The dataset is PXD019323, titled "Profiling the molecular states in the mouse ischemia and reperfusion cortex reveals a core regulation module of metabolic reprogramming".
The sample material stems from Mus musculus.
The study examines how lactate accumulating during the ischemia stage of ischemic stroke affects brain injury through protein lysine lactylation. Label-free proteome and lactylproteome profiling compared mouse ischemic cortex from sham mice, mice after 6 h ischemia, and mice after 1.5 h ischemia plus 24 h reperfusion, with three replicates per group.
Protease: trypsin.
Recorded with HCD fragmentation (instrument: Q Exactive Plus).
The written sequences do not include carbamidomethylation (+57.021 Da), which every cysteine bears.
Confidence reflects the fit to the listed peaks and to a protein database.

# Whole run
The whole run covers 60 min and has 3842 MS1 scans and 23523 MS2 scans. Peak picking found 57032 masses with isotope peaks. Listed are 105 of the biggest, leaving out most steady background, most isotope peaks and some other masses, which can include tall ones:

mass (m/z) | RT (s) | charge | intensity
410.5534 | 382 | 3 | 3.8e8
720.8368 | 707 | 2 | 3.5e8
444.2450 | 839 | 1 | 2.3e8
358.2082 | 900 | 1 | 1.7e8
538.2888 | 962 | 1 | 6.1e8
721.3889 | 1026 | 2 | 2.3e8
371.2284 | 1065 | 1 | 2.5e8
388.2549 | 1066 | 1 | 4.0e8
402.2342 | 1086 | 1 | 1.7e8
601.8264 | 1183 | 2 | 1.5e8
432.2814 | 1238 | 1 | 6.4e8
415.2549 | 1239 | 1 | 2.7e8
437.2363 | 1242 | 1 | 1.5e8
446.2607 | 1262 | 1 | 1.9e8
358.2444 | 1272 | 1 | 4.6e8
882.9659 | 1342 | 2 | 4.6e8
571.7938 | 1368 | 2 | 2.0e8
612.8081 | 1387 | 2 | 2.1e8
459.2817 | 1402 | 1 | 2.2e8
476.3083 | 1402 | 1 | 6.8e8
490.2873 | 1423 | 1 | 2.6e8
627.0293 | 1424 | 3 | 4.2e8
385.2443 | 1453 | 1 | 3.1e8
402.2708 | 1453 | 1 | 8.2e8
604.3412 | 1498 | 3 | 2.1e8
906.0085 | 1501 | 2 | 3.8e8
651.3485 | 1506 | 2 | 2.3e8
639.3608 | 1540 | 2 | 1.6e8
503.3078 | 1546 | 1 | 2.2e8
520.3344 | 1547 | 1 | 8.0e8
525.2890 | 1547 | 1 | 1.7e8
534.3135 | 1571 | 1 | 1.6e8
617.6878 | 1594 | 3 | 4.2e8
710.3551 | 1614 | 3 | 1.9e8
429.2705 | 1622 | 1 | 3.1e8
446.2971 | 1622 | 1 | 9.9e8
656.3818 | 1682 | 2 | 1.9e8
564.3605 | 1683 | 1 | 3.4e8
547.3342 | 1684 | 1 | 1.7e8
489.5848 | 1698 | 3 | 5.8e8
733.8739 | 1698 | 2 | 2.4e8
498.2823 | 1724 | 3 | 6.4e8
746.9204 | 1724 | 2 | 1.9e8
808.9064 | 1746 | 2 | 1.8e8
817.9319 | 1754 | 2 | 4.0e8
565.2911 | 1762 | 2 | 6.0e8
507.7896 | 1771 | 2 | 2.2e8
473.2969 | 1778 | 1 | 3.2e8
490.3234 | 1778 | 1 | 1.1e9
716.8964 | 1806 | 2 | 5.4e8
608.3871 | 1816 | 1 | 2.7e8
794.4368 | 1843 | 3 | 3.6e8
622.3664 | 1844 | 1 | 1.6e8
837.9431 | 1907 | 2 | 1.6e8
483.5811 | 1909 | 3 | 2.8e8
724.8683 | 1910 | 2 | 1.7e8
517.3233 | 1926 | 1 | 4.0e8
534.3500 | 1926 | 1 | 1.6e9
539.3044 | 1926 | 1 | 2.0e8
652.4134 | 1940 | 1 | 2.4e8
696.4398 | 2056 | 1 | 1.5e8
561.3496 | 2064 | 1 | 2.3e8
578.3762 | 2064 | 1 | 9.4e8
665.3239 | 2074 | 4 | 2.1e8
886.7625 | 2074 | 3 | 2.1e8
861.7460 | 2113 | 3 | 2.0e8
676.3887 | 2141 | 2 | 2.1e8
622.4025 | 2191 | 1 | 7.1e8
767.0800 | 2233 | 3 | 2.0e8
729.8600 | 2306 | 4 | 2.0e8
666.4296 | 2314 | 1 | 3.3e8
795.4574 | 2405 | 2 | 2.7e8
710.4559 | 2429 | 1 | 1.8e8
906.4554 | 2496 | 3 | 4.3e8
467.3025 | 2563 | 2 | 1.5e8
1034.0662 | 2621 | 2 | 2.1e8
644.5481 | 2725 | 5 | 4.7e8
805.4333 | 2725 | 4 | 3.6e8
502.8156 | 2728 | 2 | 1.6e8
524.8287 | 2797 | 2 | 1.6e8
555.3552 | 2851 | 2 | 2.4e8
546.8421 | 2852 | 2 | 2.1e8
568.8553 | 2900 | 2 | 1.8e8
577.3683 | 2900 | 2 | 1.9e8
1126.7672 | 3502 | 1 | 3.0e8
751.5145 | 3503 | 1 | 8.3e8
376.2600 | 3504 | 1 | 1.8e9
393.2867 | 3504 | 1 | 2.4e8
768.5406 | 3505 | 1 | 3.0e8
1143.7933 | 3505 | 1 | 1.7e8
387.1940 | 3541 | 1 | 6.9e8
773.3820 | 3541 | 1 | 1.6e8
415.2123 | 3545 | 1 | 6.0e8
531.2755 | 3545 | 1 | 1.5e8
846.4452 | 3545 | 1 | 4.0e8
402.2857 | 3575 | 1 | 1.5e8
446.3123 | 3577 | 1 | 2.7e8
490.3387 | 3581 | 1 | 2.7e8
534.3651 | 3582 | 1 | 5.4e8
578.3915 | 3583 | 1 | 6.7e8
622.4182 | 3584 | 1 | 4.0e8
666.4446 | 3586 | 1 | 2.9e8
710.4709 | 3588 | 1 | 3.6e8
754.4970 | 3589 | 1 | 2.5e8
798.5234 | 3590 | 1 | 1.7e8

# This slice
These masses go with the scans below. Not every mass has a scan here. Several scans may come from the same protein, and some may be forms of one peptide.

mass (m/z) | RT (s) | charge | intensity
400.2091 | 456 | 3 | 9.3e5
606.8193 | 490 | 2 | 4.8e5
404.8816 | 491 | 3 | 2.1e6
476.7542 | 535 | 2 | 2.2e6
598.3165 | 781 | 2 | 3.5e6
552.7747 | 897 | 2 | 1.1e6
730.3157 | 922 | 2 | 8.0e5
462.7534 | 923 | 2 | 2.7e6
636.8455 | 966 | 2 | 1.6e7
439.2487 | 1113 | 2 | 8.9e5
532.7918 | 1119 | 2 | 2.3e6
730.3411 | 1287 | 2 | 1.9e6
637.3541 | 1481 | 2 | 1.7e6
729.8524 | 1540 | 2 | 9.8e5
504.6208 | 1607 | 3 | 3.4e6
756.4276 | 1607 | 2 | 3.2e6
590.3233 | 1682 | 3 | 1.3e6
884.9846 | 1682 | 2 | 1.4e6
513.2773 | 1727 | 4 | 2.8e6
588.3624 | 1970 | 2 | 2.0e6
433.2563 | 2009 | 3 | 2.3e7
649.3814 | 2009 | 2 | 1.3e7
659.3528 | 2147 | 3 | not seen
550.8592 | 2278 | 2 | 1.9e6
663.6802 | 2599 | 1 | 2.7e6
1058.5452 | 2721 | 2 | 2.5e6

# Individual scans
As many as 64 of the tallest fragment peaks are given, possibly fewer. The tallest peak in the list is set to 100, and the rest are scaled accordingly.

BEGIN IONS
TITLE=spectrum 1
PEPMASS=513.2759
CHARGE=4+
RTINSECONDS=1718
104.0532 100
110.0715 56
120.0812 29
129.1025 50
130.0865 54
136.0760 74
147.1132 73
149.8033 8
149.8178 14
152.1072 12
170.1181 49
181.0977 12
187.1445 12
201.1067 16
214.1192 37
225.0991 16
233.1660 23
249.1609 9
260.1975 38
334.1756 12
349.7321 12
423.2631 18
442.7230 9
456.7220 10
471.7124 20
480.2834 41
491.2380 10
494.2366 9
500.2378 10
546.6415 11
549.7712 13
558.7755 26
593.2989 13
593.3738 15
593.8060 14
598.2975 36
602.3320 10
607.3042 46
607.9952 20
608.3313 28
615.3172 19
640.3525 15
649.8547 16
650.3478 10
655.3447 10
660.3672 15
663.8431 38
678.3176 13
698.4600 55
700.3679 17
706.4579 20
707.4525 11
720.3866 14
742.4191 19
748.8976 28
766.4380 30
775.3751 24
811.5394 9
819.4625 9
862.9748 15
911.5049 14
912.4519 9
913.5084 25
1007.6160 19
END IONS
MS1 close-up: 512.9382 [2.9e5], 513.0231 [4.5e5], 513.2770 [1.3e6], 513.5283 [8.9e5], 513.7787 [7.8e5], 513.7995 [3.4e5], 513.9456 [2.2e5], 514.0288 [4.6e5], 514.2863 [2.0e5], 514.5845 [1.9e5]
Proposed peptides:
  MPPSHQLDHSK[hydroxyisobutyryl]LLGYLK (prob. 0.85)
  none of these (prob. 0.15)
Source protein: Rho GTPase-activating protein 1 (Arhgap1, Q5FWK3)
Fragment annotation: [(104.0532, "immonium M"), (136.0760, "immonium Y"), (147.1132, "y1+"), (110.0715, "immonium H"), (130.0865, "y1-NH3+"), (129.1025, "y1-H2O+"), (480.2834, "y4+"), (260.1975, "y2+"), (608.3313, "y15+++ M+1"), (706.4579, "y6+"), (607.9952, "y15+++"), (742.4191, "y12-NH3++"), (1007.6160, "y8+"), (423.2631, "y3+"), (225.0991, "internal-SH"), (201.1067, "a2+"), (862.9748, "y14++"), (640.3525, "y16+++"), (593.3738, "y5+"), (911.5049, "y15++"), (678.3176, "b6+"), (334.1756, "internal-LGY"), (546.6415, "y13+++"), (819.4625, "y13++"), (494.2366, "internal-HQLD")]

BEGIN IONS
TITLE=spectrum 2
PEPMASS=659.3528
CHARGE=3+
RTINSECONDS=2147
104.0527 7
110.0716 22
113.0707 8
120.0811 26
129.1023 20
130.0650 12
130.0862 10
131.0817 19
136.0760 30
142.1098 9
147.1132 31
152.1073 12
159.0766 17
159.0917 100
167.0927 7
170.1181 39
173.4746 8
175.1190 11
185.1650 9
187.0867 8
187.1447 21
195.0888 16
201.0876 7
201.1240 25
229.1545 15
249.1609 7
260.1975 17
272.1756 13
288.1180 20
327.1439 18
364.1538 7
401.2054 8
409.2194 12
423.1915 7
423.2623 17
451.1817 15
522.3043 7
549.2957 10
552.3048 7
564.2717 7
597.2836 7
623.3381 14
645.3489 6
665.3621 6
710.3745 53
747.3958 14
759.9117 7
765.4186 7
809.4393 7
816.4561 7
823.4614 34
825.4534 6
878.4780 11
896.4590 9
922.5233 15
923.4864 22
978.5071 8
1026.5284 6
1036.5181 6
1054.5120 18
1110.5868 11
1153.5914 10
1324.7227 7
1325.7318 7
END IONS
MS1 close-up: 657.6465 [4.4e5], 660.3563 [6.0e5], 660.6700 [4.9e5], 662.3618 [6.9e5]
Proposed peptides:
  GTWLGHK[hydroxyisobutyryl]GMVLSAEYIK (prob. 0.90)
Source protein: Diacylglycerol lipase-alpha (Dagla, Q6WQJ1)
Fragment annotation: [(159.0917, "immonium W"), (710.3745, "y6+"), (823.4614, "y7+"), (147.1132, "y1+"), (136.0760, "immonium Y"), (201.1240, "internal-LS"), (110.0716, "immonium H"), (923.4864, "b8+"), (129.1023, "y1-H2O+"), (288.1180, "internal-SAE"), (131.0817, "a2+"), (1054.5120, "b9+"), (327.1439, "b3-H2O+"), (159.0766, "b2+"), (260.1975, "y2+"), (423.2623, "y3+"), (195.0888, "internal-GH"), (451.1817, "internal-SAEY"), (922.5233, "y8+"), (623.3381, "y5+"), (409.2194, "internal-GHK[hydroxyisobutyryl]"), (1110.5868, "y10+"), (1153.5914, "b10+"), (130.0862, "y1-NH3+"), (401.2054, "internal-LSAE"), (816.4561, "y14++"), (201.0876, "internal-AE"), (167.0927, "internal-GH-CO"), (364.1538, "internal-AEY"), (552.3048, "y4+"), (104.0527, "immonium M"), (522.3043, "internal-LGHK[hydroxyisobutyryl]"), (1325.7318, "y11+ M+1"), (1324.7227, "y11+"), (759.9117, "y13++"), (1026.5284, "a9+"), (1036.5181, "b9-H2O+")]

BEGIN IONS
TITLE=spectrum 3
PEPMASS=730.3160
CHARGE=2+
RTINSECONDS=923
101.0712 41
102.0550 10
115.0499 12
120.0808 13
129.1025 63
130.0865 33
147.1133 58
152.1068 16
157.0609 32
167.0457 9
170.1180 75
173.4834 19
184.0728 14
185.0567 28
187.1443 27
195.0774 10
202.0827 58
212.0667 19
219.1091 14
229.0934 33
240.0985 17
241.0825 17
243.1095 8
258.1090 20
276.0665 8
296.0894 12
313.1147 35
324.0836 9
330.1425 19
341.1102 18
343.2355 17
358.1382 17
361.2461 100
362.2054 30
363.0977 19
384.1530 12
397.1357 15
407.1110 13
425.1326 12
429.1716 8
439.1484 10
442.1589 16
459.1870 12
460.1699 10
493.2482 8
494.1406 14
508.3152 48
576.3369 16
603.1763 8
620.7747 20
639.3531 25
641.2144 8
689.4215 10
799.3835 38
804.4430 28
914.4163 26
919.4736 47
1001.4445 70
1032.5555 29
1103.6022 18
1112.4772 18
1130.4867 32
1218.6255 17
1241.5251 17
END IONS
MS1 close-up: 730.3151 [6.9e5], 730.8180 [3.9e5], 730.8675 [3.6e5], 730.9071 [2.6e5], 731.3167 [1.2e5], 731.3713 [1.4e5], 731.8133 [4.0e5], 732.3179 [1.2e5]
Proposed peptides:
  SNQESDCMFK[hydroxyisobutyryl]K (prob. 0.90)
Source protein: Glycerol-3-phosphate phosphatase (Pgp, Q8CHP8)
Fragment annotation: [(361.2461, "y2+"), (1001.4445, "y7+"), (129.1025, "y1-H2O+"), (147.1133, "y1+"), (202.0827, "b2+"), (508.3152, "y3+"), (101.0712, "immonium Q"), (799.3835, "y5+"), (313.1147, "b3-NH3+"), (130.0865, "y1-NH3+"), (1130.4867, "y8+"), (185.0567, "b2-NH3+"), (914.4163, "y6+"), (639.3531, "y4+"), (620.7747, "y9-H2O++"), (258.1090, "internal-QE"), (363.0977, "internal-SDC"), (330.1425, "b3+"), (1112.4772, "y8-H2O+"), (1241.5251, "y9-NH3+"), (240.0985, "internal-QE-H2O"), (343.2355, "y2-H2O+"), (442.1589, "b4-NH3+"), (494.1406, "internal-SDCM"), (184.0728, "b2-H2O+"), (120.0808, "immonium F"), (459.1870, "b4+"), (460.1699, "internal-QESD"), (102.0550, "immonium E"), (439.1484, "internal-CMF"), (493.2482, "internal-MFK[hydroxyisobutyryl]"), (243.1095, "internal-NQ"), (276.0665, "internal-DC")]

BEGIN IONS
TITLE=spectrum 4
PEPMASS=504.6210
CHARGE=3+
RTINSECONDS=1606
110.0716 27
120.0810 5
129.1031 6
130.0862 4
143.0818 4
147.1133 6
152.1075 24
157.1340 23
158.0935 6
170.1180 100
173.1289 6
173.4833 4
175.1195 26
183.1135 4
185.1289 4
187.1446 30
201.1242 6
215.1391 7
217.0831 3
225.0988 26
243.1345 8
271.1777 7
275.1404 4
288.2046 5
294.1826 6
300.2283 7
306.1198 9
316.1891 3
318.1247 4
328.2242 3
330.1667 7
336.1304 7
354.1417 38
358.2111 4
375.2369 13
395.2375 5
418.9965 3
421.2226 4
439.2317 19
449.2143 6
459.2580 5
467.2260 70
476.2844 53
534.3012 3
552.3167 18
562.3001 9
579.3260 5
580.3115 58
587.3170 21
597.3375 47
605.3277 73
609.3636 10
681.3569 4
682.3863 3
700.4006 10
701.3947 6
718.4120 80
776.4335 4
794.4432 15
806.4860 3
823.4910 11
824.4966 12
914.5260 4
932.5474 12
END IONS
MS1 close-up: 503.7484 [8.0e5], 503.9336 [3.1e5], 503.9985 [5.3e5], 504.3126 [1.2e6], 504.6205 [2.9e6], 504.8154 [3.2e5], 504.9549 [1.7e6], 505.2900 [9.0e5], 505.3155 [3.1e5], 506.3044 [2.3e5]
Proposed peptides:
  HSEIIK[hydroxyisobutyryl]LETSIR (prob. 0.90)
Source protein: Syntaxin-1A (Stx1a, O35526)
Fragment annotation: [(718.4120, "y6+"), (605.3277, "y5+"), (467.2260, "b4+"), (580.3115, "b5+"), (476.2844, "y4+"), (354.1417, "b3+"), (110.0716, "immonium H"), (225.0988, "b2+"), (175.1195, "y1+"), (587.3170, "y5-H2O+"), (439.2317, "a4+"), (552.3167, "a5+"), (794.4432, "b6+"), (375.2369, "y3+"), (932.5474, "y7+"), (700.4006, "y6-H2O+"), (562.3001, "b5-H2O+"), (243.1345, "internal-EI"), (300.2283, "internal-IK[hydroxyisobutyryl]-CO"), (336.1304, "b3-H2O+"), (271.1777, "y2-NH3+"), (215.1391, "internal-EI-CO"), (330.1667, "internal-SEI"), (158.0935, "y1-NH3+"), (449.2143, "b4-H2O+"), (173.1289, "internal-SI-CO"), (201.1242, "internal-SI"), (459.2580, "y4-NH3+"), (288.2046, "y2+"), (776.4335, "b6-H2O+"), (914.5260, "y7-H2O+"), (358.2111, "y3-NH3+"), (183.1135, "internal-SI-H2O"), (217.0831, "internal-SE"), (328.2242, "internal-IK[hydroxyisobutyryl]")]

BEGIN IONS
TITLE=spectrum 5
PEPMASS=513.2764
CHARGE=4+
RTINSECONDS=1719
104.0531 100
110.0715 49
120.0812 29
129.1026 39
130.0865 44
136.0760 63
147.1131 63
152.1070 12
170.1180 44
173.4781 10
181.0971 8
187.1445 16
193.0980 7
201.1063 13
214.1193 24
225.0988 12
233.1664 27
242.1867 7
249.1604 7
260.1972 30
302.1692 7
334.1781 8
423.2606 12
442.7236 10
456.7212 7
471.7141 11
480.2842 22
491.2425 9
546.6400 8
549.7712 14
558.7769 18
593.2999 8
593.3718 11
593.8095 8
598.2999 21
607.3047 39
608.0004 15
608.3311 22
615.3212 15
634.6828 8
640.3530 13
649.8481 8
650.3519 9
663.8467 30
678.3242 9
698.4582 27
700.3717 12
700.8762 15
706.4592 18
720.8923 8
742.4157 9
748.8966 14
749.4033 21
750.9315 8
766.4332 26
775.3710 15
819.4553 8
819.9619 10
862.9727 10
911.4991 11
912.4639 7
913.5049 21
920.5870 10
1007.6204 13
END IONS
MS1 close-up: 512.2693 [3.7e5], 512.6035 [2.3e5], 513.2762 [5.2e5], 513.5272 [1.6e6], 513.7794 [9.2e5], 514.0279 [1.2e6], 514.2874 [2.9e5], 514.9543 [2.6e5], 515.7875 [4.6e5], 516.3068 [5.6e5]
Same precursor as scan 1 and at about the same time. Shared peaks include that scan's y6+, y8+, y13++, y13+++, y14++, y15++, y15+++ and y16+++.
Proposed peptides:
  MPPSHQLDHSK[hydroxyisobutyryl]LLGYLK (prob. 0.90)
Source protein: Rho GTPase-activating protein 1 (Arhgap1, Q5FWK3)
Fragment annotation: [(104.0531, "immonium M"), (147.1131, "y1+"), (136.0760, "immonium Y"), (110.0715, "immonium H"), (130.0865, "y1-NH3+"), (129.1026, "y1-H2O+"), (260.1972, "y2+"), (608.3311, "y15+++ M+1"), (480.2842, "y4+"), (706.4592, "y6+"), (608.0004, "y15+++"), (1007.6204, "y8+"), (640.3530, "y16+++"), (201.1063, "a2+"), (423.2606, "y3+"), (225.0988, "internal-SH"), (593.3718, "y5+"), (911.4991, "y15++"), (862.9727, "y14++"), (819.9619, "y13++ M+1"), (920.5870, "y7+"), (678.3242, "internal-PSHQLD"), (742.4157, "y12-NH3++"), (750.9315, "y12++"), (546.6400, "y13+++"), (334.1781, "internal-LGY"), (819.4553, "y13++"), (302.1692, "internal-SK[hydroxyisobutyryl]"), (242.1867, "y2-H2O+")]

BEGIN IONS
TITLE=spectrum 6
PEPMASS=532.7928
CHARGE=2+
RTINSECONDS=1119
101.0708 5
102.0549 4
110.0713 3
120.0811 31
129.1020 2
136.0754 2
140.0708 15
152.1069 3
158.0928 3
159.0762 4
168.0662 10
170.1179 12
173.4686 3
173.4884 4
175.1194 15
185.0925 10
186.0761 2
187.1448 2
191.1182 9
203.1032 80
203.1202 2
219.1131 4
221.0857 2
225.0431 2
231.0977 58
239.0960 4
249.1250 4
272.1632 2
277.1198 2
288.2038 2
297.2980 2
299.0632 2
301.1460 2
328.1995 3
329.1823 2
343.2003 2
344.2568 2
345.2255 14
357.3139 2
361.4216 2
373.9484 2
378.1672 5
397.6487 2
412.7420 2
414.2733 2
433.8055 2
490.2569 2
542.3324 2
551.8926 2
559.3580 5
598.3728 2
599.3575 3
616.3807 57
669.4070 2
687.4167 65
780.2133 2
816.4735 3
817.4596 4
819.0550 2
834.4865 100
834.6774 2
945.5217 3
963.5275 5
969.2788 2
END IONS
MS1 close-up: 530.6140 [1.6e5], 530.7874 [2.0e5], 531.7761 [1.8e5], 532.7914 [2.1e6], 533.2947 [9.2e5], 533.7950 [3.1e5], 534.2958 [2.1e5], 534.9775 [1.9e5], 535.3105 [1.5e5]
Proposed peptides:
  TEFAGK[hydroxyisobutyryl]GLR (prob. 0.90)
Source protein: Phosphomannomutase 1 (Pmm1, O35621)
Fragment annotation: [(834.4865, "y7+"), (203.1032, "a2+"), (687.4167, "y6+"), (231.0977, "b2+"), (616.3807, "y5+"), (120.0811, "immonium F"), (175.1194, "y1+"), (345.2255, "y3+"), (191.1182, "internal-FA-CO"), (963.5275, "y8+"), (378.1672, "b3+"), (559.3580, "y4+"), (219.1131, "internal-FA"), (817.4596, "y7-NH3+"), (102.0549, "immonium E"), (249.1250, "internal-EF-CO"), (328.1995, "y3-NH3+"), (945.5217, "y8-H2O+"), (158.0928, "y1-NH3+"), (599.3575, "y5-NH3+"), (329.1823, "internal-GK[hydroxyisobutyryl]G"), (272.1632, "internal-GK[hydroxyisobutyryl]"), (542.3324, "y4-NH3+"), (343.2003, "internal-AGK[hydroxyisobutyryl]"), (288.2038, "y2+"), (277.1198, "internal-EF")]

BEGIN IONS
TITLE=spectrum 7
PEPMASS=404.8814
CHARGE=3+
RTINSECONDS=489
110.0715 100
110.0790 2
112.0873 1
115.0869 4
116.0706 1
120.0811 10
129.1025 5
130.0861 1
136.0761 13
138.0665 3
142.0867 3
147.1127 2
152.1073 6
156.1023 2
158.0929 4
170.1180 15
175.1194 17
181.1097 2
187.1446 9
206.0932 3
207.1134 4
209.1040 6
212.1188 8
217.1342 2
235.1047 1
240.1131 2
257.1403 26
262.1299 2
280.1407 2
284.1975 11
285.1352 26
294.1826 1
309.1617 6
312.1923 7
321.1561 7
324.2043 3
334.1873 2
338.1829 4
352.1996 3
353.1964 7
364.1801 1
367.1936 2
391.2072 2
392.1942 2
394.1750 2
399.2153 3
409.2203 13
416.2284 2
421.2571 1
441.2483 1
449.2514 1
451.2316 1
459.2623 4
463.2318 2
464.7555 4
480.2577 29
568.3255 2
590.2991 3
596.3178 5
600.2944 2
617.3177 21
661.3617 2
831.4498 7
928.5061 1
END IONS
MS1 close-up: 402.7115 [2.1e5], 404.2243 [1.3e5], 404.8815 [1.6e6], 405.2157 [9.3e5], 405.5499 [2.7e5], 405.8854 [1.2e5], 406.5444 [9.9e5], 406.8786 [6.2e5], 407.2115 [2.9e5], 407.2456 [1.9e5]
Proposed peptides:
  HFPK[hydroxyisobutyryl]HAAYR (prob. 0.90)
Source protein: NADH dehydrogenase [ubiquinone] 1 alpha subcomplex subunit 5 (Ndufa5, Q9CPP6)
Fragment annotation: [(110.0715, "immonium H"), (480.2577, "y4+"), (257.1403, "a2+"), (285.1352, "b2+"), (617.3177, "y5+"), (175.1194, "y1+"), (409.2203, "y3+"), (136.0761, "immonium Y"), (284.1975, "internal-PK[hydroxyisobutyryl]-CO"), (120.0811, "immonium F"), (831.4498, "y6+"), (321.1561, "y2-NH3+"), (312.1923, "internal-PK[hydroxyisobutyryl]"), (309.1617, "y5++"), (209.1040, "internal-HA"), (596.3178, "b4+"), (158.0929, "y1-NH3+"), (338.1829, "y2+"), (464.7555, "y7++"), (459.2623, "internal-FPK[hydroxyisobutyryl]"), (324.2043, "internal-K[hydroxyisobutyryl]H-CO"), (352.1996, "internal-K[hydroxyisobutyryl]H"), (416.2284, "y6++"), (181.1097, "internal-HA-CO"), (392.1942, "y3-NH3+"), (280.1407, "internal-HAA"), (568.3255, "a4+"), (600.2944, "y5-NH3+"), (463.2318, "y4-NH3+"), (367.1936, "b5++"), (391.2072, "y3-H2O+"), (112.0873, "immonium R-NH3"), (928.5061, "y7+"), (449.2514, "internal-PK[hydroxyisobutyryl]H"), (364.1801, "b3-H2O+")]

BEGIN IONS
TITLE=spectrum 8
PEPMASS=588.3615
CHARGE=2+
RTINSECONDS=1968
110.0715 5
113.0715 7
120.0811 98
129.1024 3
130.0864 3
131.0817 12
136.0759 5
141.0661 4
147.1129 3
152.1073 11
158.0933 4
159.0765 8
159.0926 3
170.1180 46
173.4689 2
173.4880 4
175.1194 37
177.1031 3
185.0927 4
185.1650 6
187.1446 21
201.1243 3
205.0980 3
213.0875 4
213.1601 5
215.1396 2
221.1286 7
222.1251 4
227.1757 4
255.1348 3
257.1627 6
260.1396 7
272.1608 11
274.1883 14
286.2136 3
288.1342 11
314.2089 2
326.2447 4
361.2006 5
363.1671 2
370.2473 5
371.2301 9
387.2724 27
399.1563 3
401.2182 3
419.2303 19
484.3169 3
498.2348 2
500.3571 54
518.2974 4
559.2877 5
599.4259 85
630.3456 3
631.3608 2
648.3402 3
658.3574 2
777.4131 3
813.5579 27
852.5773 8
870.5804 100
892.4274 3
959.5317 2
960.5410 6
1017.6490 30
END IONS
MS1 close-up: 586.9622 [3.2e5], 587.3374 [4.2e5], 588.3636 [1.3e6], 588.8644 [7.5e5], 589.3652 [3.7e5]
Proposed peptides:
  GTFGK[hydroxyisobutyryl]VILVR (prob. 0.90)
Source protein: RAC-gamma serine/threonine-protein kinase (Akt3, Q9WUA6) (or a close relative)
Fragment annotation: [(870.5804, "y7+"), (120.0811, "immonium F"), (599.4259, "y5+"), (500.3571, "y4+"), (175.1194, "y1+"), (1017.6490, "y8+"), (813.5579, "y6+"), (387.2724, "y3+"), (419.2303, "internal-FGK[hydroxyisobutyryl]"), (274.1883, "y2+"), (131.0817, "a2+"), (288.1342, "b3-H2O+"), (272.1608, "internal-GK[hydroxyisobutyryl]"), (371.2301, "internal-GK[hydroxyisobutyryl]V"), (159.0765, "b2+"), (257.1627, "y2-NH3+"), (185.1650, "internal-VI-CO"), (213.1601, "internal-VI"), (559.2877, "b5-H2O+"), (370.2473, "y3-NH3+"), (141.0661, "b2-H2O+"), (326.2447, "internal-VIL"), (158.0933, "y1-NH3+"), (227.1757, "internal-IL"), (518.2974, "internal-FGK[hydroxyisobutyryl]V"), (286.2136, "internal-K[hydroxyisobutyryl]V-CO"), (177.1031, "internal-FG-CO"), (484.3169, "internal-GK[hydroxyisobutyryl]VI"), (205.0980, "internal-FG"), (363.1671, "b4+"), (314.2089, "internal-K[hydroxyisobutyryl]V"), (658.3574, "b6-H2O+")]

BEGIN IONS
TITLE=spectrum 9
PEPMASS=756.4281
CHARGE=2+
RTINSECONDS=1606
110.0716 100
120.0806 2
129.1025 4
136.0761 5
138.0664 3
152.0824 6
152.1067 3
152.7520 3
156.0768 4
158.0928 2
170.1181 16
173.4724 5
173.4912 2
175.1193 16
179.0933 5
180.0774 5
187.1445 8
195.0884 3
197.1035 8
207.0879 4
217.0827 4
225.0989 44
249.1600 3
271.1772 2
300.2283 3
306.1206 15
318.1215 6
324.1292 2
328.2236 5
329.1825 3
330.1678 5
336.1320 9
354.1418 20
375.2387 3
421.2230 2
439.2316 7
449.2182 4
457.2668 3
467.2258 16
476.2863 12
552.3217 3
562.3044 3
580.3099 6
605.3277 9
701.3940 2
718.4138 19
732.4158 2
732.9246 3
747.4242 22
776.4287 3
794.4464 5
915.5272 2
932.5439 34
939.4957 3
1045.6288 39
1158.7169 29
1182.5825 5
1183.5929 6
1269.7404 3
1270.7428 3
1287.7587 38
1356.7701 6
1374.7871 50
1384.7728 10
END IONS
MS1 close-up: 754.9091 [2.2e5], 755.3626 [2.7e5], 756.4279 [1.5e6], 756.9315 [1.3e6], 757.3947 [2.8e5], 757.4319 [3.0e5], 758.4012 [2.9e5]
The same neutral mass as scan 4, at another charge and at about the same time. Shared peaks include that scan's b5+, b6+, y1+, y3+, y4+, y5+, y6+ and y7+.
Proposed peptides:
  HSEIIK[hydroxyisobutyryl]LETSIR (prob. 0.90)
Source protein: Syntaxin-1A (Stx1a, O35526)
Fragment annotation: [(110.0716, "immonium H"), (1374.7871, "y11+"), (225.0989, "b2+"), (1045.6288, "y8+"), (1287.7587, "y10+"), (932.5439, "y7+"), (1158.7169, "y9+"), (747.4242, "prec-H2O++"), (354.1418, "b3+"), (718.4138, "y6+"), (467.2258, "b4+"), (175.1193, "y1+"), (476.2863, "y4+"), (605.3277, "y5+"), (336.1320, "b3-H2O+"), (197.1035, "a2+"), (439.2316, "a4+"), (580.3099, "b5+"), (1356.7701, "y11-H2O+"), (794.4464, "b6+"), (328.2236, "internal-IK[hydroxyisobutyryl]"), (330.1678, "internal-SEI"), (207.0879, "b2-H2O+"), (217.0827, "internal-SE"), (449.2182, "b4-H2O+"), (1270.7428, "y10-H2O+ M+1"), (457.2668, "internal-K[hydroxyisobutyryl]LE"), (375.2387, "y3+"), (1269.7404, "y10-H2O+"), (562.3044, "b5-H2O+"), (776.4287, "b6-H2O+"), (300.2283, "internal-IK[hydroxyisobutyryl]-CO"), (915.5272, "y7-NH3+"), (158.0928, "y1-NH3+"), (271.1772, "y2-NH3+")]

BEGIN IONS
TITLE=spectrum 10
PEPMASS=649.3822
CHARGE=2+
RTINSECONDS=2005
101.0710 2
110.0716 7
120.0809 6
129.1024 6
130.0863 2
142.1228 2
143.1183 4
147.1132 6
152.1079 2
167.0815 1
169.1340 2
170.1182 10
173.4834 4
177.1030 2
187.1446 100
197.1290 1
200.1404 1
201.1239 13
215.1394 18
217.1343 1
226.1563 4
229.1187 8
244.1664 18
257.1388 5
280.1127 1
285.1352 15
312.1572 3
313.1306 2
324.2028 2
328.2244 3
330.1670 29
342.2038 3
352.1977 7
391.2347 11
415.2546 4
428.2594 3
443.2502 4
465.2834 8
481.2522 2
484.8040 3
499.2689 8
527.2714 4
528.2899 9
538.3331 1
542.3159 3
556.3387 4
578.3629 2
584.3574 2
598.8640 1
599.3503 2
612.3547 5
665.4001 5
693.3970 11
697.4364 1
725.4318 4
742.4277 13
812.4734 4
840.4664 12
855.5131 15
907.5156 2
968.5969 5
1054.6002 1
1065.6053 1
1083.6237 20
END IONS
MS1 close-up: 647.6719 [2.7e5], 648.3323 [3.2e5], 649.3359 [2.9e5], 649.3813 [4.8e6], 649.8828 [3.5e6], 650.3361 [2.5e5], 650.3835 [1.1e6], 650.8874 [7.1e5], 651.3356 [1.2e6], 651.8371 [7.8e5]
Proposed peptides:
  TLDILK[hydroxyisobutyryl]HFPK (prob. 0.90)
Source protein: NADH dehydrogenase [ubiquinone] 1 alpha subcomplex subunit 5 (Ndufa5, Q9CPP6)
Fragment annotation: [(187.1446, "a2+"), (330.1670, "b3+"), (1083.6237, "y8+"), (215.1394, "b2+"), (244.1664, "y2+"), (285.1352, "internal-HF"), (855.5131, "y6+"), (742.4277, "y5+"), (201.1239, "internal-LD-CO"), (391.2347, "y3+"), (528.2899, "y4+"), (499.2689, "internal-K[hydroxyisobutyryl]HF"), (465.2834, "internal-LK[hydroxyisobutyryl]H"), (229.1187, "internal-LD"), (352.1977, "internal-K[hydroxyisobutyryl]H"), (110.0716, "immonium H"), (129.1024, "y1-H2O+"), (147.1132, "y1+"), (120.0809, "immonium F"), (257.1388, "internal-HF-CO"), (968.5969, "y7+"), (612.3547, "internal-LK[hydroxyisobutyryl]HF"), (556.3387, "b5+"), (226.1563, "y2-H2O+"), (443.2502, "b4+"), (415.2546, "a4+"), (328.2244, "internal-LK[hydroxyisobutyryl]"), (542.3159, "y8++"), (312.1572, "b3-H2O+"), (484.8040, "y7++"), (428.2594, "y6++"), (342.2038, "internal-LDI"), (130.0863, "y1-NH3+"), (324.2028, "internal-K[hydroxyisobutyryl]H-CO"), (1054.6002, "b8+"), (598.8640, "y9++"), (197.1290, "b2-H2O+"), (1065.6053, "y8-H2O+")]

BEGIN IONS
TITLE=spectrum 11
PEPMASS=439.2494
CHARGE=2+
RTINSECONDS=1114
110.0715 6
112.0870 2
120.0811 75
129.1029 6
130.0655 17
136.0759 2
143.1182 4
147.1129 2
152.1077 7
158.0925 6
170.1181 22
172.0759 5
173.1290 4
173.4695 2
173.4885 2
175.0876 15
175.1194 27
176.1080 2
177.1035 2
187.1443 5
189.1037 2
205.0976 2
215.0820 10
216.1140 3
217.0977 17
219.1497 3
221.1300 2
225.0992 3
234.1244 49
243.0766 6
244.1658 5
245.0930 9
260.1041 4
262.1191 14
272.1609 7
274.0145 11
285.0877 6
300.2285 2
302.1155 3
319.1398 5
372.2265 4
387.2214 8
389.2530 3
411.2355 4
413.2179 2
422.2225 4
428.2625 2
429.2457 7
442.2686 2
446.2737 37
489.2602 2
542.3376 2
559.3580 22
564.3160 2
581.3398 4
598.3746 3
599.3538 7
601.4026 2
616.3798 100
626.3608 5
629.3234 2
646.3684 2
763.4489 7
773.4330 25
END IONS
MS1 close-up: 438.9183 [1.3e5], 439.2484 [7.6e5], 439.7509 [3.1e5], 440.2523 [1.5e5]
Proposed peptides:
  NFGLGK[hydroxyisobutyryl]R (prob. 0.90)
Source protein: unspecific monooxygenase (Cyp2j9, Q9CRQ9)
Fragment annotation: [(616.3798, "y5+"), (120.0811, "immonium F"), (234.1244, "a2+"), (446.2737, "y3+"), (175.1194, "y1+"), (559.3580, "y4+"), (262.1191, "b2+"), (245.0930, "b2-NH3+"), (429.2457, "y3-NH3+"), (763.4489, "y6+"), (599.3538, "y5-NH3+"), (272.1609, "internal-GK[hydroxyisobutyryl]"), (158.0925, "y1-NH3+"), (319.1398, "b3+"), (244.1658, "internal-GK[hydroxyisobutyryl]-CO"), (372.2265, "y2-NH3+"), (389.2530, "y2+"), (302.1155, "b3-NH3+"), (177.1035, "internal-FG-CO"), (205.0976, "internal-FG"), (428.2625, "y3-H2O+"), (112.0870, "immonium R-NH3"), (442.2686, "internal-GLGK[hydroxyisobutyryl]")]

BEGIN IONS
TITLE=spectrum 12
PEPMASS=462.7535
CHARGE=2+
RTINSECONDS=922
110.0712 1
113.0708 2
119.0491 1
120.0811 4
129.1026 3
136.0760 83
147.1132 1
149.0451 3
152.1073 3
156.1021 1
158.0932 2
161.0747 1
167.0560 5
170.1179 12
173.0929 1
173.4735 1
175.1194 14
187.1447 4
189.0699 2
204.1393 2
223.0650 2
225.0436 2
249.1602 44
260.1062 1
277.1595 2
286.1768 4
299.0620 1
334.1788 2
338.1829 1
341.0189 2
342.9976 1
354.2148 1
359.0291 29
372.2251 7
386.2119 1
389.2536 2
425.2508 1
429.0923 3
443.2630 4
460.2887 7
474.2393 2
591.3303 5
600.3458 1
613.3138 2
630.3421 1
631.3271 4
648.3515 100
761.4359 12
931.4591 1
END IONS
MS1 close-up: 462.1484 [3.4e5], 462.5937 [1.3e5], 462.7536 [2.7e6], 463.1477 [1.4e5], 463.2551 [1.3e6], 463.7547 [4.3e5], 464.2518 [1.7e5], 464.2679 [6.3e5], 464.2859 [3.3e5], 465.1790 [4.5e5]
Proposed peptides:
  YIGMAK[hydroxyisobutyryl]R (prob. 0.90)
Source protein: ADP-ribosylation factor-like protein 6-interacting protein 1 (Arl6ip1, Q9JKW0)
Fragment annotation: [(648.3515, "y5+"), (136.0760, "immonium Y"), (249.1602, "a2+"), (175.1194, "y1+"), (761.4359, "y6+"), (460.2887, "y3+"), (372.2251, "y2-NH3+"), (591.3303, "y4+"), (631.3271, "y5-NH3+"), (286.1768, "internal-AK[hydroxyisobutyryl]"), (443.2630, "y3-NH3+"), (334.1788, "b3+"), (189.0699, "internal-GM"), (158.0932, "y1-NH3+"), (389.2536, "y2+"), (474.2393, "internal-GMAK[hydroxyisobutyryl]"), (161.0747, "internal-GM-CO"), (260.1062, "internal-GMA")]

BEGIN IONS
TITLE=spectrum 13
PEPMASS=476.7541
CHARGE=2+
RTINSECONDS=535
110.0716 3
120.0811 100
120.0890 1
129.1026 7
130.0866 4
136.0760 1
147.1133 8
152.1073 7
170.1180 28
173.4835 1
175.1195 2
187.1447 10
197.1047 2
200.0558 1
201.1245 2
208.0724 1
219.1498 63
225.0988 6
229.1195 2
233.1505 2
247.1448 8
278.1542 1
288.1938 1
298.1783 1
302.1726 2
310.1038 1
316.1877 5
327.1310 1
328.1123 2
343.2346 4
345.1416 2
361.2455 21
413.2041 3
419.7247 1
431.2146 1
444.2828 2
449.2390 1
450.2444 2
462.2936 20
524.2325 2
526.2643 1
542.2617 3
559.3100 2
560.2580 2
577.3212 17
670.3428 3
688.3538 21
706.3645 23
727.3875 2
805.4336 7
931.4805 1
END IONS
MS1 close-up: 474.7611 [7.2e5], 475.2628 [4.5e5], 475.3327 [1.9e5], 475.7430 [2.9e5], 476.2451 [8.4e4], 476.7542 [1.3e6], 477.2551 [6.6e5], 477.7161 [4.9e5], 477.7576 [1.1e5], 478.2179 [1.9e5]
Proposed peptides:
  FVEDTK[hydroxyisobutyryl]K (prob. 0.90)
Source protein: Carbonyl reductase [NADPH] 1 (Cbr1, P48758)
Fragment annotation: [(120.0811, "immonium F"), (219.1498, "a2+"), (706.3645, "y5+"), (688.3538, "y5-H2O+"), (361.2455, "y2+"), (462.2936, "y3+"), (577.3212, "y4+"), (147.1133, "y1+"), (247.1448, "b2+"), (129.1026, "y1-H2O+"), (805.4336, "y6+"), (316.1877, "internal-TK[hydroxyisobutyryl]"), (343.2346, "y2-H2O+"), (130.0866, "y1-NH3+"), (413.2041, "internal-DTK[hydroxyisobutyryl]-H2O"), (201.1245, "internal-VE-CO"), (560.2580, "internal-EDTK[hydroxyisobutyryl]"), (559.3100, "y4-H2O+"), (444.2828, "y3-H2O+"), (229.1195, "internal-VE"), (288.1938, "internal-TK[hydroxyisobutyryl]-CO"), (431.2146, "internal-DTK[hydroxyisobutyryl]"), (298.1783, "internal-TK[hydroxyisobutyryl]-H2O")]

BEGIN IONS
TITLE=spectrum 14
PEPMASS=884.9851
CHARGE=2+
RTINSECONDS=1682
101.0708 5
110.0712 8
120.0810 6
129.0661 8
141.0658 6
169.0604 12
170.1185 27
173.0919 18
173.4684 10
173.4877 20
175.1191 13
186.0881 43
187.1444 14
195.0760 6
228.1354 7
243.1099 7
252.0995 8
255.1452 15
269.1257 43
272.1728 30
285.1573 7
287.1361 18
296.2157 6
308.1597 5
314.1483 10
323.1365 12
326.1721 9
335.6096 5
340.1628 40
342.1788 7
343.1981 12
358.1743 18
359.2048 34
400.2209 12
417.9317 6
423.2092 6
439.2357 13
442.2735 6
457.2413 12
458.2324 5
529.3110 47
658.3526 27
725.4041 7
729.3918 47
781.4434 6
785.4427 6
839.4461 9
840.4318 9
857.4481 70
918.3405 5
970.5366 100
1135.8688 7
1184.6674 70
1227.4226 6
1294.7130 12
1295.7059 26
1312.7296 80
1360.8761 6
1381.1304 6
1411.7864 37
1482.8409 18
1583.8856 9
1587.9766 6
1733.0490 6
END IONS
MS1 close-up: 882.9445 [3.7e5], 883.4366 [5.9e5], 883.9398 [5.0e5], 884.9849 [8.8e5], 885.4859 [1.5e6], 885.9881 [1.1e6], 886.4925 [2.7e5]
Proposed peptides:
  GQTAVQK[hydroxyisobutyryl]LQAEGLSPR (prob. 0.90)
Source protein: Carbonyl reductase [NADPH] 1 (Cbr1, P48758)
Fragment annotation: [(970.5366, "y9+"), (1312.7296, "y11+"), (1184.6674, "y10+"), (857.4481, "y8+"), (529.3110, "y5+"), (729.3918, "y7+"), (186.0881, "b2+"), (269.1257, "b3-H2O+"), (340.1628, "b4-H2O+"), (1411.7864, "y12+"), (359.2048, "y3+"), (272.1728, "y2+"), (658.3526, "y6+"), (1295.7059, "y11-NH3+"), (358.1743, "b4+"), (1482.8409, "y13+"), (287.1361, "b3+"), (173.0919, "internal-TA"), (255.1452, "y2-NH3+"), (439.2357, "b5-H2O+"), (175.1191, "y1+"), (1294.7130, "y11-H2O+"), (343.1981, "internal-QK[hydroxyisobutyryl]"), (169.0604, "b2-NH3+"), (400.2209, "internal-QTAV"), (457.2413, "b5+"), (1583.8856, "y14+"), (839.4461, "y8-H2O+"), (840.4318, "y8-NH3+"), (228.1354, "internal-VQ"), (342.1788, "y3-NH3+"), (101.0708, "immonium Q")]

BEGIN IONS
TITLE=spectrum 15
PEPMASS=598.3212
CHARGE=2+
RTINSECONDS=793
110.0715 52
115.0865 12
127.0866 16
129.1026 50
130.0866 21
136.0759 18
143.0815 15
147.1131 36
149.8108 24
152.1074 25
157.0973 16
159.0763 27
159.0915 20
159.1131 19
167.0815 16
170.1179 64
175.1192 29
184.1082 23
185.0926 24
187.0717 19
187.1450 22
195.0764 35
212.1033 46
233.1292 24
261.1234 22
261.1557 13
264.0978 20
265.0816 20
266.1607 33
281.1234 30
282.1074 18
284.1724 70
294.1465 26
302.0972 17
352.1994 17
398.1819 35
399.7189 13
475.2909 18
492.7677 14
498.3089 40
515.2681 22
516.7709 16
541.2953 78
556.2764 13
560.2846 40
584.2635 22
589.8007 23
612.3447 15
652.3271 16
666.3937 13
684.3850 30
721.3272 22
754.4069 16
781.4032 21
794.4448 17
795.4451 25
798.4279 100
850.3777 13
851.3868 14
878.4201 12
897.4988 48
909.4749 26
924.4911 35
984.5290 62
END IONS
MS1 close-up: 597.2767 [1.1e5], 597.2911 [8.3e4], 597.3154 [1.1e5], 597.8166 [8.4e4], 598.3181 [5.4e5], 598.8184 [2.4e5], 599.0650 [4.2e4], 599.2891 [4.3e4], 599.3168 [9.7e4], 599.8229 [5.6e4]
Proposed peptides:
  NPSVNWK[hydroxyisobutyryl]HK (prob. 0.90)
Source protein: Exportin-2 (Cse1l, Q9ERK4)
Fragment annotation: [(798.4279, "y5+"), (541.2953, "y8++"), (284.1724, "y2+"), (984.5290, "y7+"), (110.0715, "immonium H"), (129.1026, "y1-H2O+"), (897.4988, "y6+"), (212.1033, "b2+"), (498.3089, "y3+"), (147.1131, "y1+"), (195.0764, "b2-NH3+"), (266.1607, "y2-H2O+"), (684.3850, "y4+"), (281.1234, "b3-H2O+"), (185.0926, "internal-PS"), (184.1082, "a2+"), (589.8007, "prec-NH3++"), (130.0866, "y1-NH3+"), (781.4032, "y5-NH3+"), (159.0915, "immonium W"), (282.1074, "b3-NH3+"), (352.1994, "internal-K[hydroxyisobutyryl]H"), (157.0973, "internal-PS-CO"), (167.0815, "internal-PS-H2O"), (492.7677, "y7++"), (399.7189, "y5++")]

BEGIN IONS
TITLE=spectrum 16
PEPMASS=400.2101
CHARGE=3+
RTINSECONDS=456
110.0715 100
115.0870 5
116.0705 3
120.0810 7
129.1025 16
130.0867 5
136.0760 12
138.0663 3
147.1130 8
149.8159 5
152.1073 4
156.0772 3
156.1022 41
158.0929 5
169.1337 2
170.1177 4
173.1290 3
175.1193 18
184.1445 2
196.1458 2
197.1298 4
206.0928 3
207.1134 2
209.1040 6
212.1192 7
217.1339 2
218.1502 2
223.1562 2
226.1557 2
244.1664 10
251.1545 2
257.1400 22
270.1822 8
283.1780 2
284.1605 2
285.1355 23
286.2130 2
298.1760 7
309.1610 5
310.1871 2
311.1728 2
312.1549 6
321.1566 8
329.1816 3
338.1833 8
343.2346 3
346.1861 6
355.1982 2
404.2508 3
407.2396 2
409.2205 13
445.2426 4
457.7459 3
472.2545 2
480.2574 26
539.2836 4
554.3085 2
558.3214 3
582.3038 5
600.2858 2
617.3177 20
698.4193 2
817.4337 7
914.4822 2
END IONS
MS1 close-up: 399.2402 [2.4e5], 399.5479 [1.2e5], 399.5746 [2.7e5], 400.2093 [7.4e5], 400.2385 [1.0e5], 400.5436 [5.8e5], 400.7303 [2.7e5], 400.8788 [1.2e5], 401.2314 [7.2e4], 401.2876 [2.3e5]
Against scan 7, this peptide measures about 14.01 Da lighter. Recurring here: scan 7's b2+, y1+, y2+, y3+, y4+, y5+ and y5++. Shifted by that mass, divided by the ion's charge: that scan's b4+ to 582.3038, y6+ to 817.4337, y7+ to 914.4822, y7++ to 457.7459.
Proposed peptides:
  HFPK[Lactyl]HAAYR (prob. 0.90)
Source protein: NADH dehydrogenase [ubiquinone] 1 alpha subcomplex subunit 5 (Ndufa5, Q9CPP6)
Fragment annotation: [(110.0715, "immonium H"), (480.2574, "y4+"), (285.1355, "b2+"), (257.1400, "a2+"), (617.3177, "y5+"), (175.1193, "y1+"), (409.2205, "y3+"), (136.0760, "immonium Y"), (270.1822, "internal-PK[Lactyl]-CO"), (321.1566, "y2-NH3+"), (338.1833, "y2+"), (298.1760, "internal-PK[Lactyl]"), (817.4337, "y6+"), (120.0810, "immonium F"), (209.1040, "internal-HA"), (582.3038, "b4+"), (309.1610, "y5++"), (158.0929, "y1-NH3+"), (445.2426, "internal-FPK[Lactyl]"), (457.7459, "y7++"), (914.4822, "y7+"), (554.3085, "a4+"), (600.2858, "y5-NH3+")]

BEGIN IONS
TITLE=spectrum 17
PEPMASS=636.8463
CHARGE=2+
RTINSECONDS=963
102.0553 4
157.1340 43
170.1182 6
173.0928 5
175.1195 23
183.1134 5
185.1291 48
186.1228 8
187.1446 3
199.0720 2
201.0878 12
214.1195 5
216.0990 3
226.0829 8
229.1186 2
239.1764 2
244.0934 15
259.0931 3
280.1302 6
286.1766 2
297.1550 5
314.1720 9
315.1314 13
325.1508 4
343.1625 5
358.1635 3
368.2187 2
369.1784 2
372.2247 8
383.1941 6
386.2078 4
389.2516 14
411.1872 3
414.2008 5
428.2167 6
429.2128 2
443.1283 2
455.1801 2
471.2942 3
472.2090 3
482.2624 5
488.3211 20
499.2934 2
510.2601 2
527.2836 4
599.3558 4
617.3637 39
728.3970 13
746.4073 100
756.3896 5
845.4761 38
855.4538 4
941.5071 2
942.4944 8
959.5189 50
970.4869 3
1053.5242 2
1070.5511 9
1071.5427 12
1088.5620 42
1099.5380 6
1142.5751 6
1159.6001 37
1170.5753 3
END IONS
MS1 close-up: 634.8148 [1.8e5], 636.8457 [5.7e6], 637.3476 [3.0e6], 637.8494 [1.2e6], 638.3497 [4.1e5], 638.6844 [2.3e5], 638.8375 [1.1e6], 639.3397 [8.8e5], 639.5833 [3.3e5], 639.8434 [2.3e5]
Proposed peptides:
  IAENVEEVK[hydroxyisobutyryl]R (prob. 0.90)
Source protein: Syntaxin-1A (Stx1a, O35526)
Fragment annotation: [(746.4073, "y5+"), (959.5189, "y7+"), (185.1291, "b2+"), (157.1340, "a2+"), (1088.5620, "y8+"), (617.3637, "y4+"), (845.4761, "y6+"), (1159.6001, "y9+"), (175.1195, "y1+"), (488.3211, "y3+"), (244.0934, "internal-EN"), (389.2516, "y2+"), (315.1314, "internal-AEN"), (728.3970, "y5-H2O+"), (1071.5427, "y8-NH3+"), (201.0878, "internal-AE"), (1070.5511, "y8-H2O+"), (314.1720, "b3+"), (942.4944, "y7-NH3+"), (372.2247, "y2-NH3+"), (186.1228, "internal-NV-CO"), (226.0829, "internal-EN-H2O"), (428.2167, "b4+"), (1142.5751, "y9-NH3+"), (214.1195, "internal-NV"), (173.0928, "internal-AE-CO"), (414.2008, "internal-AENV"), (343.1625, "internal-ENV"), (599.3558, "y4-H2O+"), (102.0553, "immonium E"), (325.1508, "internal-ENV-H2O"), (527.2836, "b5+"), (471.2942, "y3-NH3+"), (259.0931, "internal-EE"), (472.2090, "internal-ENVE"), (411.1872, "b4-NH3+"), (358.1635, "internal-VEE"), (216.0990, "internal-EN-CO"), (510.2601, "b5-NH3+"), (229.1186, "internal-VE"), (941.5071, "y7-H2O+"), (286.1766, "a3+")]

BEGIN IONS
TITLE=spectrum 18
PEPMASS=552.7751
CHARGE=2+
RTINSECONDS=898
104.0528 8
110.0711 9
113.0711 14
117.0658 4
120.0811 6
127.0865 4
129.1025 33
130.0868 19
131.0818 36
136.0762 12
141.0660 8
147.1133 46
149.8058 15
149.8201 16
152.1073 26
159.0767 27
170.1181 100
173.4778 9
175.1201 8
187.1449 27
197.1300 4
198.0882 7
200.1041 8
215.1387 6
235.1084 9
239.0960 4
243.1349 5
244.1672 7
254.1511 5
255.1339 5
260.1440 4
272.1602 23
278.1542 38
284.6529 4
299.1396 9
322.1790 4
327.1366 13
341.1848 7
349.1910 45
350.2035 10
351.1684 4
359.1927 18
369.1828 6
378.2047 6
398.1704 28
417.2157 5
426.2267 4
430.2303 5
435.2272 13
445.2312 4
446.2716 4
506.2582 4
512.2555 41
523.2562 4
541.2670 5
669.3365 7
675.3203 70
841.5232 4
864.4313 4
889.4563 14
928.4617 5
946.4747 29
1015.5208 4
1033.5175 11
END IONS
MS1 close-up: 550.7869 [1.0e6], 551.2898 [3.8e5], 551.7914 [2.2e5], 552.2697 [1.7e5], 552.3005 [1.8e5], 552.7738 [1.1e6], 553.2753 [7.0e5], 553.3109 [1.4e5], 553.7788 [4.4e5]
Proposed peptides:
  ASGK[hydroxyisobutyryl]YYAMK (prob. 0.90)
Source protein: RAC-gamma serine/threonine-protein kinase (Akt3, Q9WUA6)
Fragment annotation: [(675.3203, "y5+"), (147.1133, "y1+"), (349.1910, "y3+"), (512.2555, "y4+"), (278.1542, "y2+"), (131.0818, "a2+"), (129.1025, "y1-H2O+"), (946.4747, "y7+"), (398.1704, "internal-YYA"), (159.0767, "b2+"), (272.1602, "internal-GK[hydroxyisobutyryl]"), (130.0868, "y1-NH3+"), (359.1927, "internal-SGK[hydroxyisobutyryl]"), (889.4563, "y6+"), (435.2272, "internal-GK[hydroxyisobutyryl]Y"), (327.1366, "internal-YY"), (136.0762, "immonium Y"), (235.1084, "internal-YA"), (299.1396, "internal-YY-CO"), (104.0528, "immonium M"), (141.0660, "b2-H2O+"), (341.1848, "internal-SGK[hydroxyisobutyryl]-H2O"), (198.0882, "b3-H2O+"), (244.1672, "internal-GK[hydroxyisobutyryl]-CO"), (378.2047, "internal-K[hydroxyisobutyryl]Y"), (541.2670, "internal-K[hydroxyisobutyryl]YY"), (430.2303, "b4+"), (260.1440, "y2-H2O+"), (445.2312, "y6++")]

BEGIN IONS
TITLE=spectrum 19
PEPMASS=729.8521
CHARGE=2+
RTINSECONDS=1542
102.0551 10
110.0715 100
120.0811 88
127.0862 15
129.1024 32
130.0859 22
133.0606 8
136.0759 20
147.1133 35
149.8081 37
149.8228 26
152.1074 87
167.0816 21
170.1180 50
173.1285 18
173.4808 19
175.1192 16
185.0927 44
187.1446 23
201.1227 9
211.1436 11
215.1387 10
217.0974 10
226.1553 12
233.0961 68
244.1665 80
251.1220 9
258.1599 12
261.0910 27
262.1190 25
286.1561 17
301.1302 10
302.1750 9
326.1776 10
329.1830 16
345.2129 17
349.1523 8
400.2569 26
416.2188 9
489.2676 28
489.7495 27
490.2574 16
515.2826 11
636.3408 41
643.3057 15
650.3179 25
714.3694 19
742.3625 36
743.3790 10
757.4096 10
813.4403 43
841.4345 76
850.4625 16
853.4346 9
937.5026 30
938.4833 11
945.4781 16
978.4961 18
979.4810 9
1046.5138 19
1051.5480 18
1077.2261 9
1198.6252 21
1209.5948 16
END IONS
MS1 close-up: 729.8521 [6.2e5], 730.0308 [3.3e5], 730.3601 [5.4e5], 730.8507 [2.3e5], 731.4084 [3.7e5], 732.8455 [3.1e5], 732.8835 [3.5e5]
Proposed peptides:
  EMFNSK[hydroxyisobutyryl]FGSTPK (prob. 0.90)
Source protein: N-acetylgalactosamine kinase (Galk2, Q68FH4)
Fragment annotation: [(120.0811, "immonium F"), (244.1665, "y2+"), (233.0961, "a2+"), (636.3408, "y6+"), (147.1133, "y1+"), (129.1024, "y1-H2O+"), (937.5026, "y8+"), (489.2676, "y5+"), (261.0910, "b2+"), (130.0859, "y1-NH3+"), (1198.6252, "y10+"), (1051.5480, "y9+"), (345.2129, "y3+"), (850.4625, "y7+"), (226.1553, "y2-H2O+"), (102.0551, "a1+"), (416.2188, "internal-NSK[hydroxyisobutyryl]"), (349.1523, "internal-FNS")]

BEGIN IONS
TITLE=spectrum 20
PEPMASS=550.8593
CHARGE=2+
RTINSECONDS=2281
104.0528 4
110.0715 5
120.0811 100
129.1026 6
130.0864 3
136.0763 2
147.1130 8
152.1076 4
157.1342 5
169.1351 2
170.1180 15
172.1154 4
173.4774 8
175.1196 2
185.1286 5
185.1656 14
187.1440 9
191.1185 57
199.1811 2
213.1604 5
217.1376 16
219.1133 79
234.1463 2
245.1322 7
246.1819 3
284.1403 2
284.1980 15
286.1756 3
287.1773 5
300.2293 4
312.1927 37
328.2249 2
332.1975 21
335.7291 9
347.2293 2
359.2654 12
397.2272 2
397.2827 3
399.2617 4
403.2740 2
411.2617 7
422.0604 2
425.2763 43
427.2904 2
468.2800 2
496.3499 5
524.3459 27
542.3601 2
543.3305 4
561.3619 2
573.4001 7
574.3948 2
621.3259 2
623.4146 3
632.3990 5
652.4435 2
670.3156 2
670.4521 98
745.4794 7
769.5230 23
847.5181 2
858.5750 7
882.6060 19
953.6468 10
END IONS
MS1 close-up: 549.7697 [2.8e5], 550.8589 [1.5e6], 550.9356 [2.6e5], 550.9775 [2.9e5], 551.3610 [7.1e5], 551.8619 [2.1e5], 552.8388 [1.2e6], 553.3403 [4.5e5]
Proposed peptides:
  FALVPK[hydroxyisobutyryl]LVK (prob. 0.90)
Source protein: Synapse-associated protein 1 (Syap1, Q9D5V6)
Fragment annotation: [(120.0811, "immonium F"), (670.4521, "y5+"), (219.1133, "b2+"), (191.1185, "a2+"), (425.2763, "internal-PK[hydroxyisobutyryl]L"), (312.1927, "internal-PK[hydroxyisobutyryl]"), (524.3459, "internal-LVPK[hydroxyisobutyryl]"), (769.5230, "y6+"), (332.1975, "b3+"), (882.6060, "y7+"), (284.1980, "internal-ALV"), (185.1656, "internal-LV-CO"), (359.2654, "y3+"), (953.6468, "y8+"), (335.7291, "y5++"), (147.1130, "y1+"), (573.4001, "y4+"), (411.2617, "internal-VPK[hydroxyisobutyryl]"), (129.1026, "y1-H2O+"), (185.1286, "internal-AL"), (213.1604, "internal-LV"), (157.1342, "internal-AL-CO"), (300.2293, "internal-K[hydroxyisobutyryl]L-CO"), (130.0864, "y1-NH3+"), (246.1819, "y2+"), (328.2249, "internal-K[hydroxyisobutyryl]L"), (427.2904, "internal-K[hydroxyisobutyryl]LV")]

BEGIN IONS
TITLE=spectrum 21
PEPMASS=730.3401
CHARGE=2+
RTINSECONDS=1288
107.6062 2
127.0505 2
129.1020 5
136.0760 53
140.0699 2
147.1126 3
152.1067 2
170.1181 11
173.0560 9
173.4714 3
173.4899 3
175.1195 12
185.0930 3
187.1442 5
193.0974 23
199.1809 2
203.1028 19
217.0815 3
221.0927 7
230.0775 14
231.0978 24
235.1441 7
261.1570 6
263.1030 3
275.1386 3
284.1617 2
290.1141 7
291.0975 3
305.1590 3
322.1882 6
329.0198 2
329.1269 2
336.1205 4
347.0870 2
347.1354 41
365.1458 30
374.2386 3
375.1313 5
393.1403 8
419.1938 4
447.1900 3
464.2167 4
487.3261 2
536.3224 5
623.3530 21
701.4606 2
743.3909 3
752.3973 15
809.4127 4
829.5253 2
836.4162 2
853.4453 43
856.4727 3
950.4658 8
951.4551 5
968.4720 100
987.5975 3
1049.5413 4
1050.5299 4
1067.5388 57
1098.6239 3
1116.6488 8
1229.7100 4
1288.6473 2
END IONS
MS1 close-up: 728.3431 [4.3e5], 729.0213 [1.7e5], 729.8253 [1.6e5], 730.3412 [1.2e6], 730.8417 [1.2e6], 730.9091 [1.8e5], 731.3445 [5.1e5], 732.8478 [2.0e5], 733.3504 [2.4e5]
Proposed peptides:
  GDGYVDTESK[hydroxyisobutyryl]FR (prob. 0.90)
Source protein: Selenoprotein W (Selenow, P63300)
Fragment annotation: [(968.4720, "y7+"), (1067.5388, "y8+"), (136.0760, "immonium Y"), (853.4453, "y6+"), (365.1458, "a4+"), (231.0978, "internal-TE"), (193.0974, "internal-GY-CO"), (623.3530, "y4+"), (203.1028, "internal-TE-CO"), (752.3973, "y5+"), (230.0775, "b3+"), (175.1195, "y1+"), (173.0560, "b2+"), (393.1403, "b4+"), (950.4658, "y7-H2O+"), (221.0927, "internal-GY"), (322.1882, "y2+"), (536.3224, "y3+"), (375.1313, "b4-H2O+"), (336.1205, "internal-DGY"), (305.1590, "y2-NH3+"), (217.0815, "internal-DT"), (836.4162, "y6-NH3+")]

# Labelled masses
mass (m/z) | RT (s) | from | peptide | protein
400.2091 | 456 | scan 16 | HFPK[Lactyl]HAAYR | Ndufa5
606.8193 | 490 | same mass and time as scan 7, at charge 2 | HFPK[hydroxyisobutyryl]HAAYR | Ndufa5
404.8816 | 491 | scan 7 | HFPK[hydroxyisobutyryl]HAAYR | Ndufa5
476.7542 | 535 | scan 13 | FVEDTK[hydroxyisobutyryl]K | Cbr1
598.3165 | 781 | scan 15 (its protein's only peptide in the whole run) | NPSVNWK[hydroxyisobutyryl]HK | Cse1l (rests on one peptide)
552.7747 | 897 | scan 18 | ASGK[hydroxyisobutyryl]YYAMK | Akt3
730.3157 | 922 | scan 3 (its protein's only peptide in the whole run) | SNQESDCMFK[hydroxyisobutyryl]K | Pgp (rests on one peptide)
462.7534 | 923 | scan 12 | YIGMAK[hydroxyisobutyryl]R | Arl6ip1
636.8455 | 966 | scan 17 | IAENVEEVK[hydroxyisobutyryl]R | Stx1a
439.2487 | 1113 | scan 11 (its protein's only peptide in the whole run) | NFGLGK[hydroxyisobutyryl]R | Cyp2j9 (rests on one peptide)
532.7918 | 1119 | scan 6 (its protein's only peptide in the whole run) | TEFAGK[hydroxyisobutyryl]GLR | Pmm1 (rests on one peptide)
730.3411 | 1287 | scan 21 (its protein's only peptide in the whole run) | GDGYVDTESK[hydroxyisobutyryl]FR | Selenow (rests on one peptide)
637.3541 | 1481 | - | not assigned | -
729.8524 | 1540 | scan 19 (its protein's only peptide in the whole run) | EMFNSK[hydroxyisobutyryl]FGSTPK | Galk2 (rests on one peptide)
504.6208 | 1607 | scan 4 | HSEIIK[hydroxyisobutyryl]LETSIR | Stx1a
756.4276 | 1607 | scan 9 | HSEIIK[hydroxyisobutyryl]LETSIR | Stx1a
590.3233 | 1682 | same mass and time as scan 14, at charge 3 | GQTAVQK[hydroxyisobutyryl]LQAEGLSPR | Cbr1
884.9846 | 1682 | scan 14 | GQTAVQK[hydroxyisobutyryl]LQAEGLSPR | Cbr1
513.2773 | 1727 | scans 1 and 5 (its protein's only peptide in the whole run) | MPPSHQLDHSK[hydroxyisobutyryl]LLGYLK | Arhgap1 (rests on one peptide)
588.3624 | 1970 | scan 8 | GTFGK[hydroxyisobutyryl]VILVR | Akt3 (or a close relative)
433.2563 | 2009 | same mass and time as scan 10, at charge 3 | TLDILK[hydroxyisobutyryl]HFPK | Ndufa5
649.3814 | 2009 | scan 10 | TLDILK[hydroxyisobutyryl]HFPK | Ndufa5
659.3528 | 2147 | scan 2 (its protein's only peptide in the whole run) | GTWLGHK[hydroxyisobutyryl]GMVLSAEYIK | Dagla (rests on one peptide)
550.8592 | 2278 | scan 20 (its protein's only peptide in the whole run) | FALVPK[hydroxyisobutyryl]LVK | Syap1 (rests on one peptide)
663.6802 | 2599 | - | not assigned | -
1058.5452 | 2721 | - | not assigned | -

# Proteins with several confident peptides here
- Scans 4, 9 and 17: 2 peptides of Syntaxin-1A (Stx1a, O35526). These scans cover residues 47-56 and 199-210 of its 288 residues.
- Scans 7, 10 and 16: 2 peptides of NADH dehydrogenase [ubiquinone] 1 alpha subcomplex subunit 5 (Ndufa5, Q9CPP6). These scans cover residues 31-45 of its 116 residues.
- Scans 8 and 18: 2 peptides of RAC-gamma serine/threonine-protein kinase (Akt3, Q9WUA6). These scans cover residues 157-166 and 169-177 of its 479 residues. 1 of the peptides could also come from a close relative.
- Scans 13 and 14: 2 peptides of Carbonyl reductase [NADPH] 1 (Cbr1, P48758). These scans cover residues 43-58 and 175-181 of its 277 residues.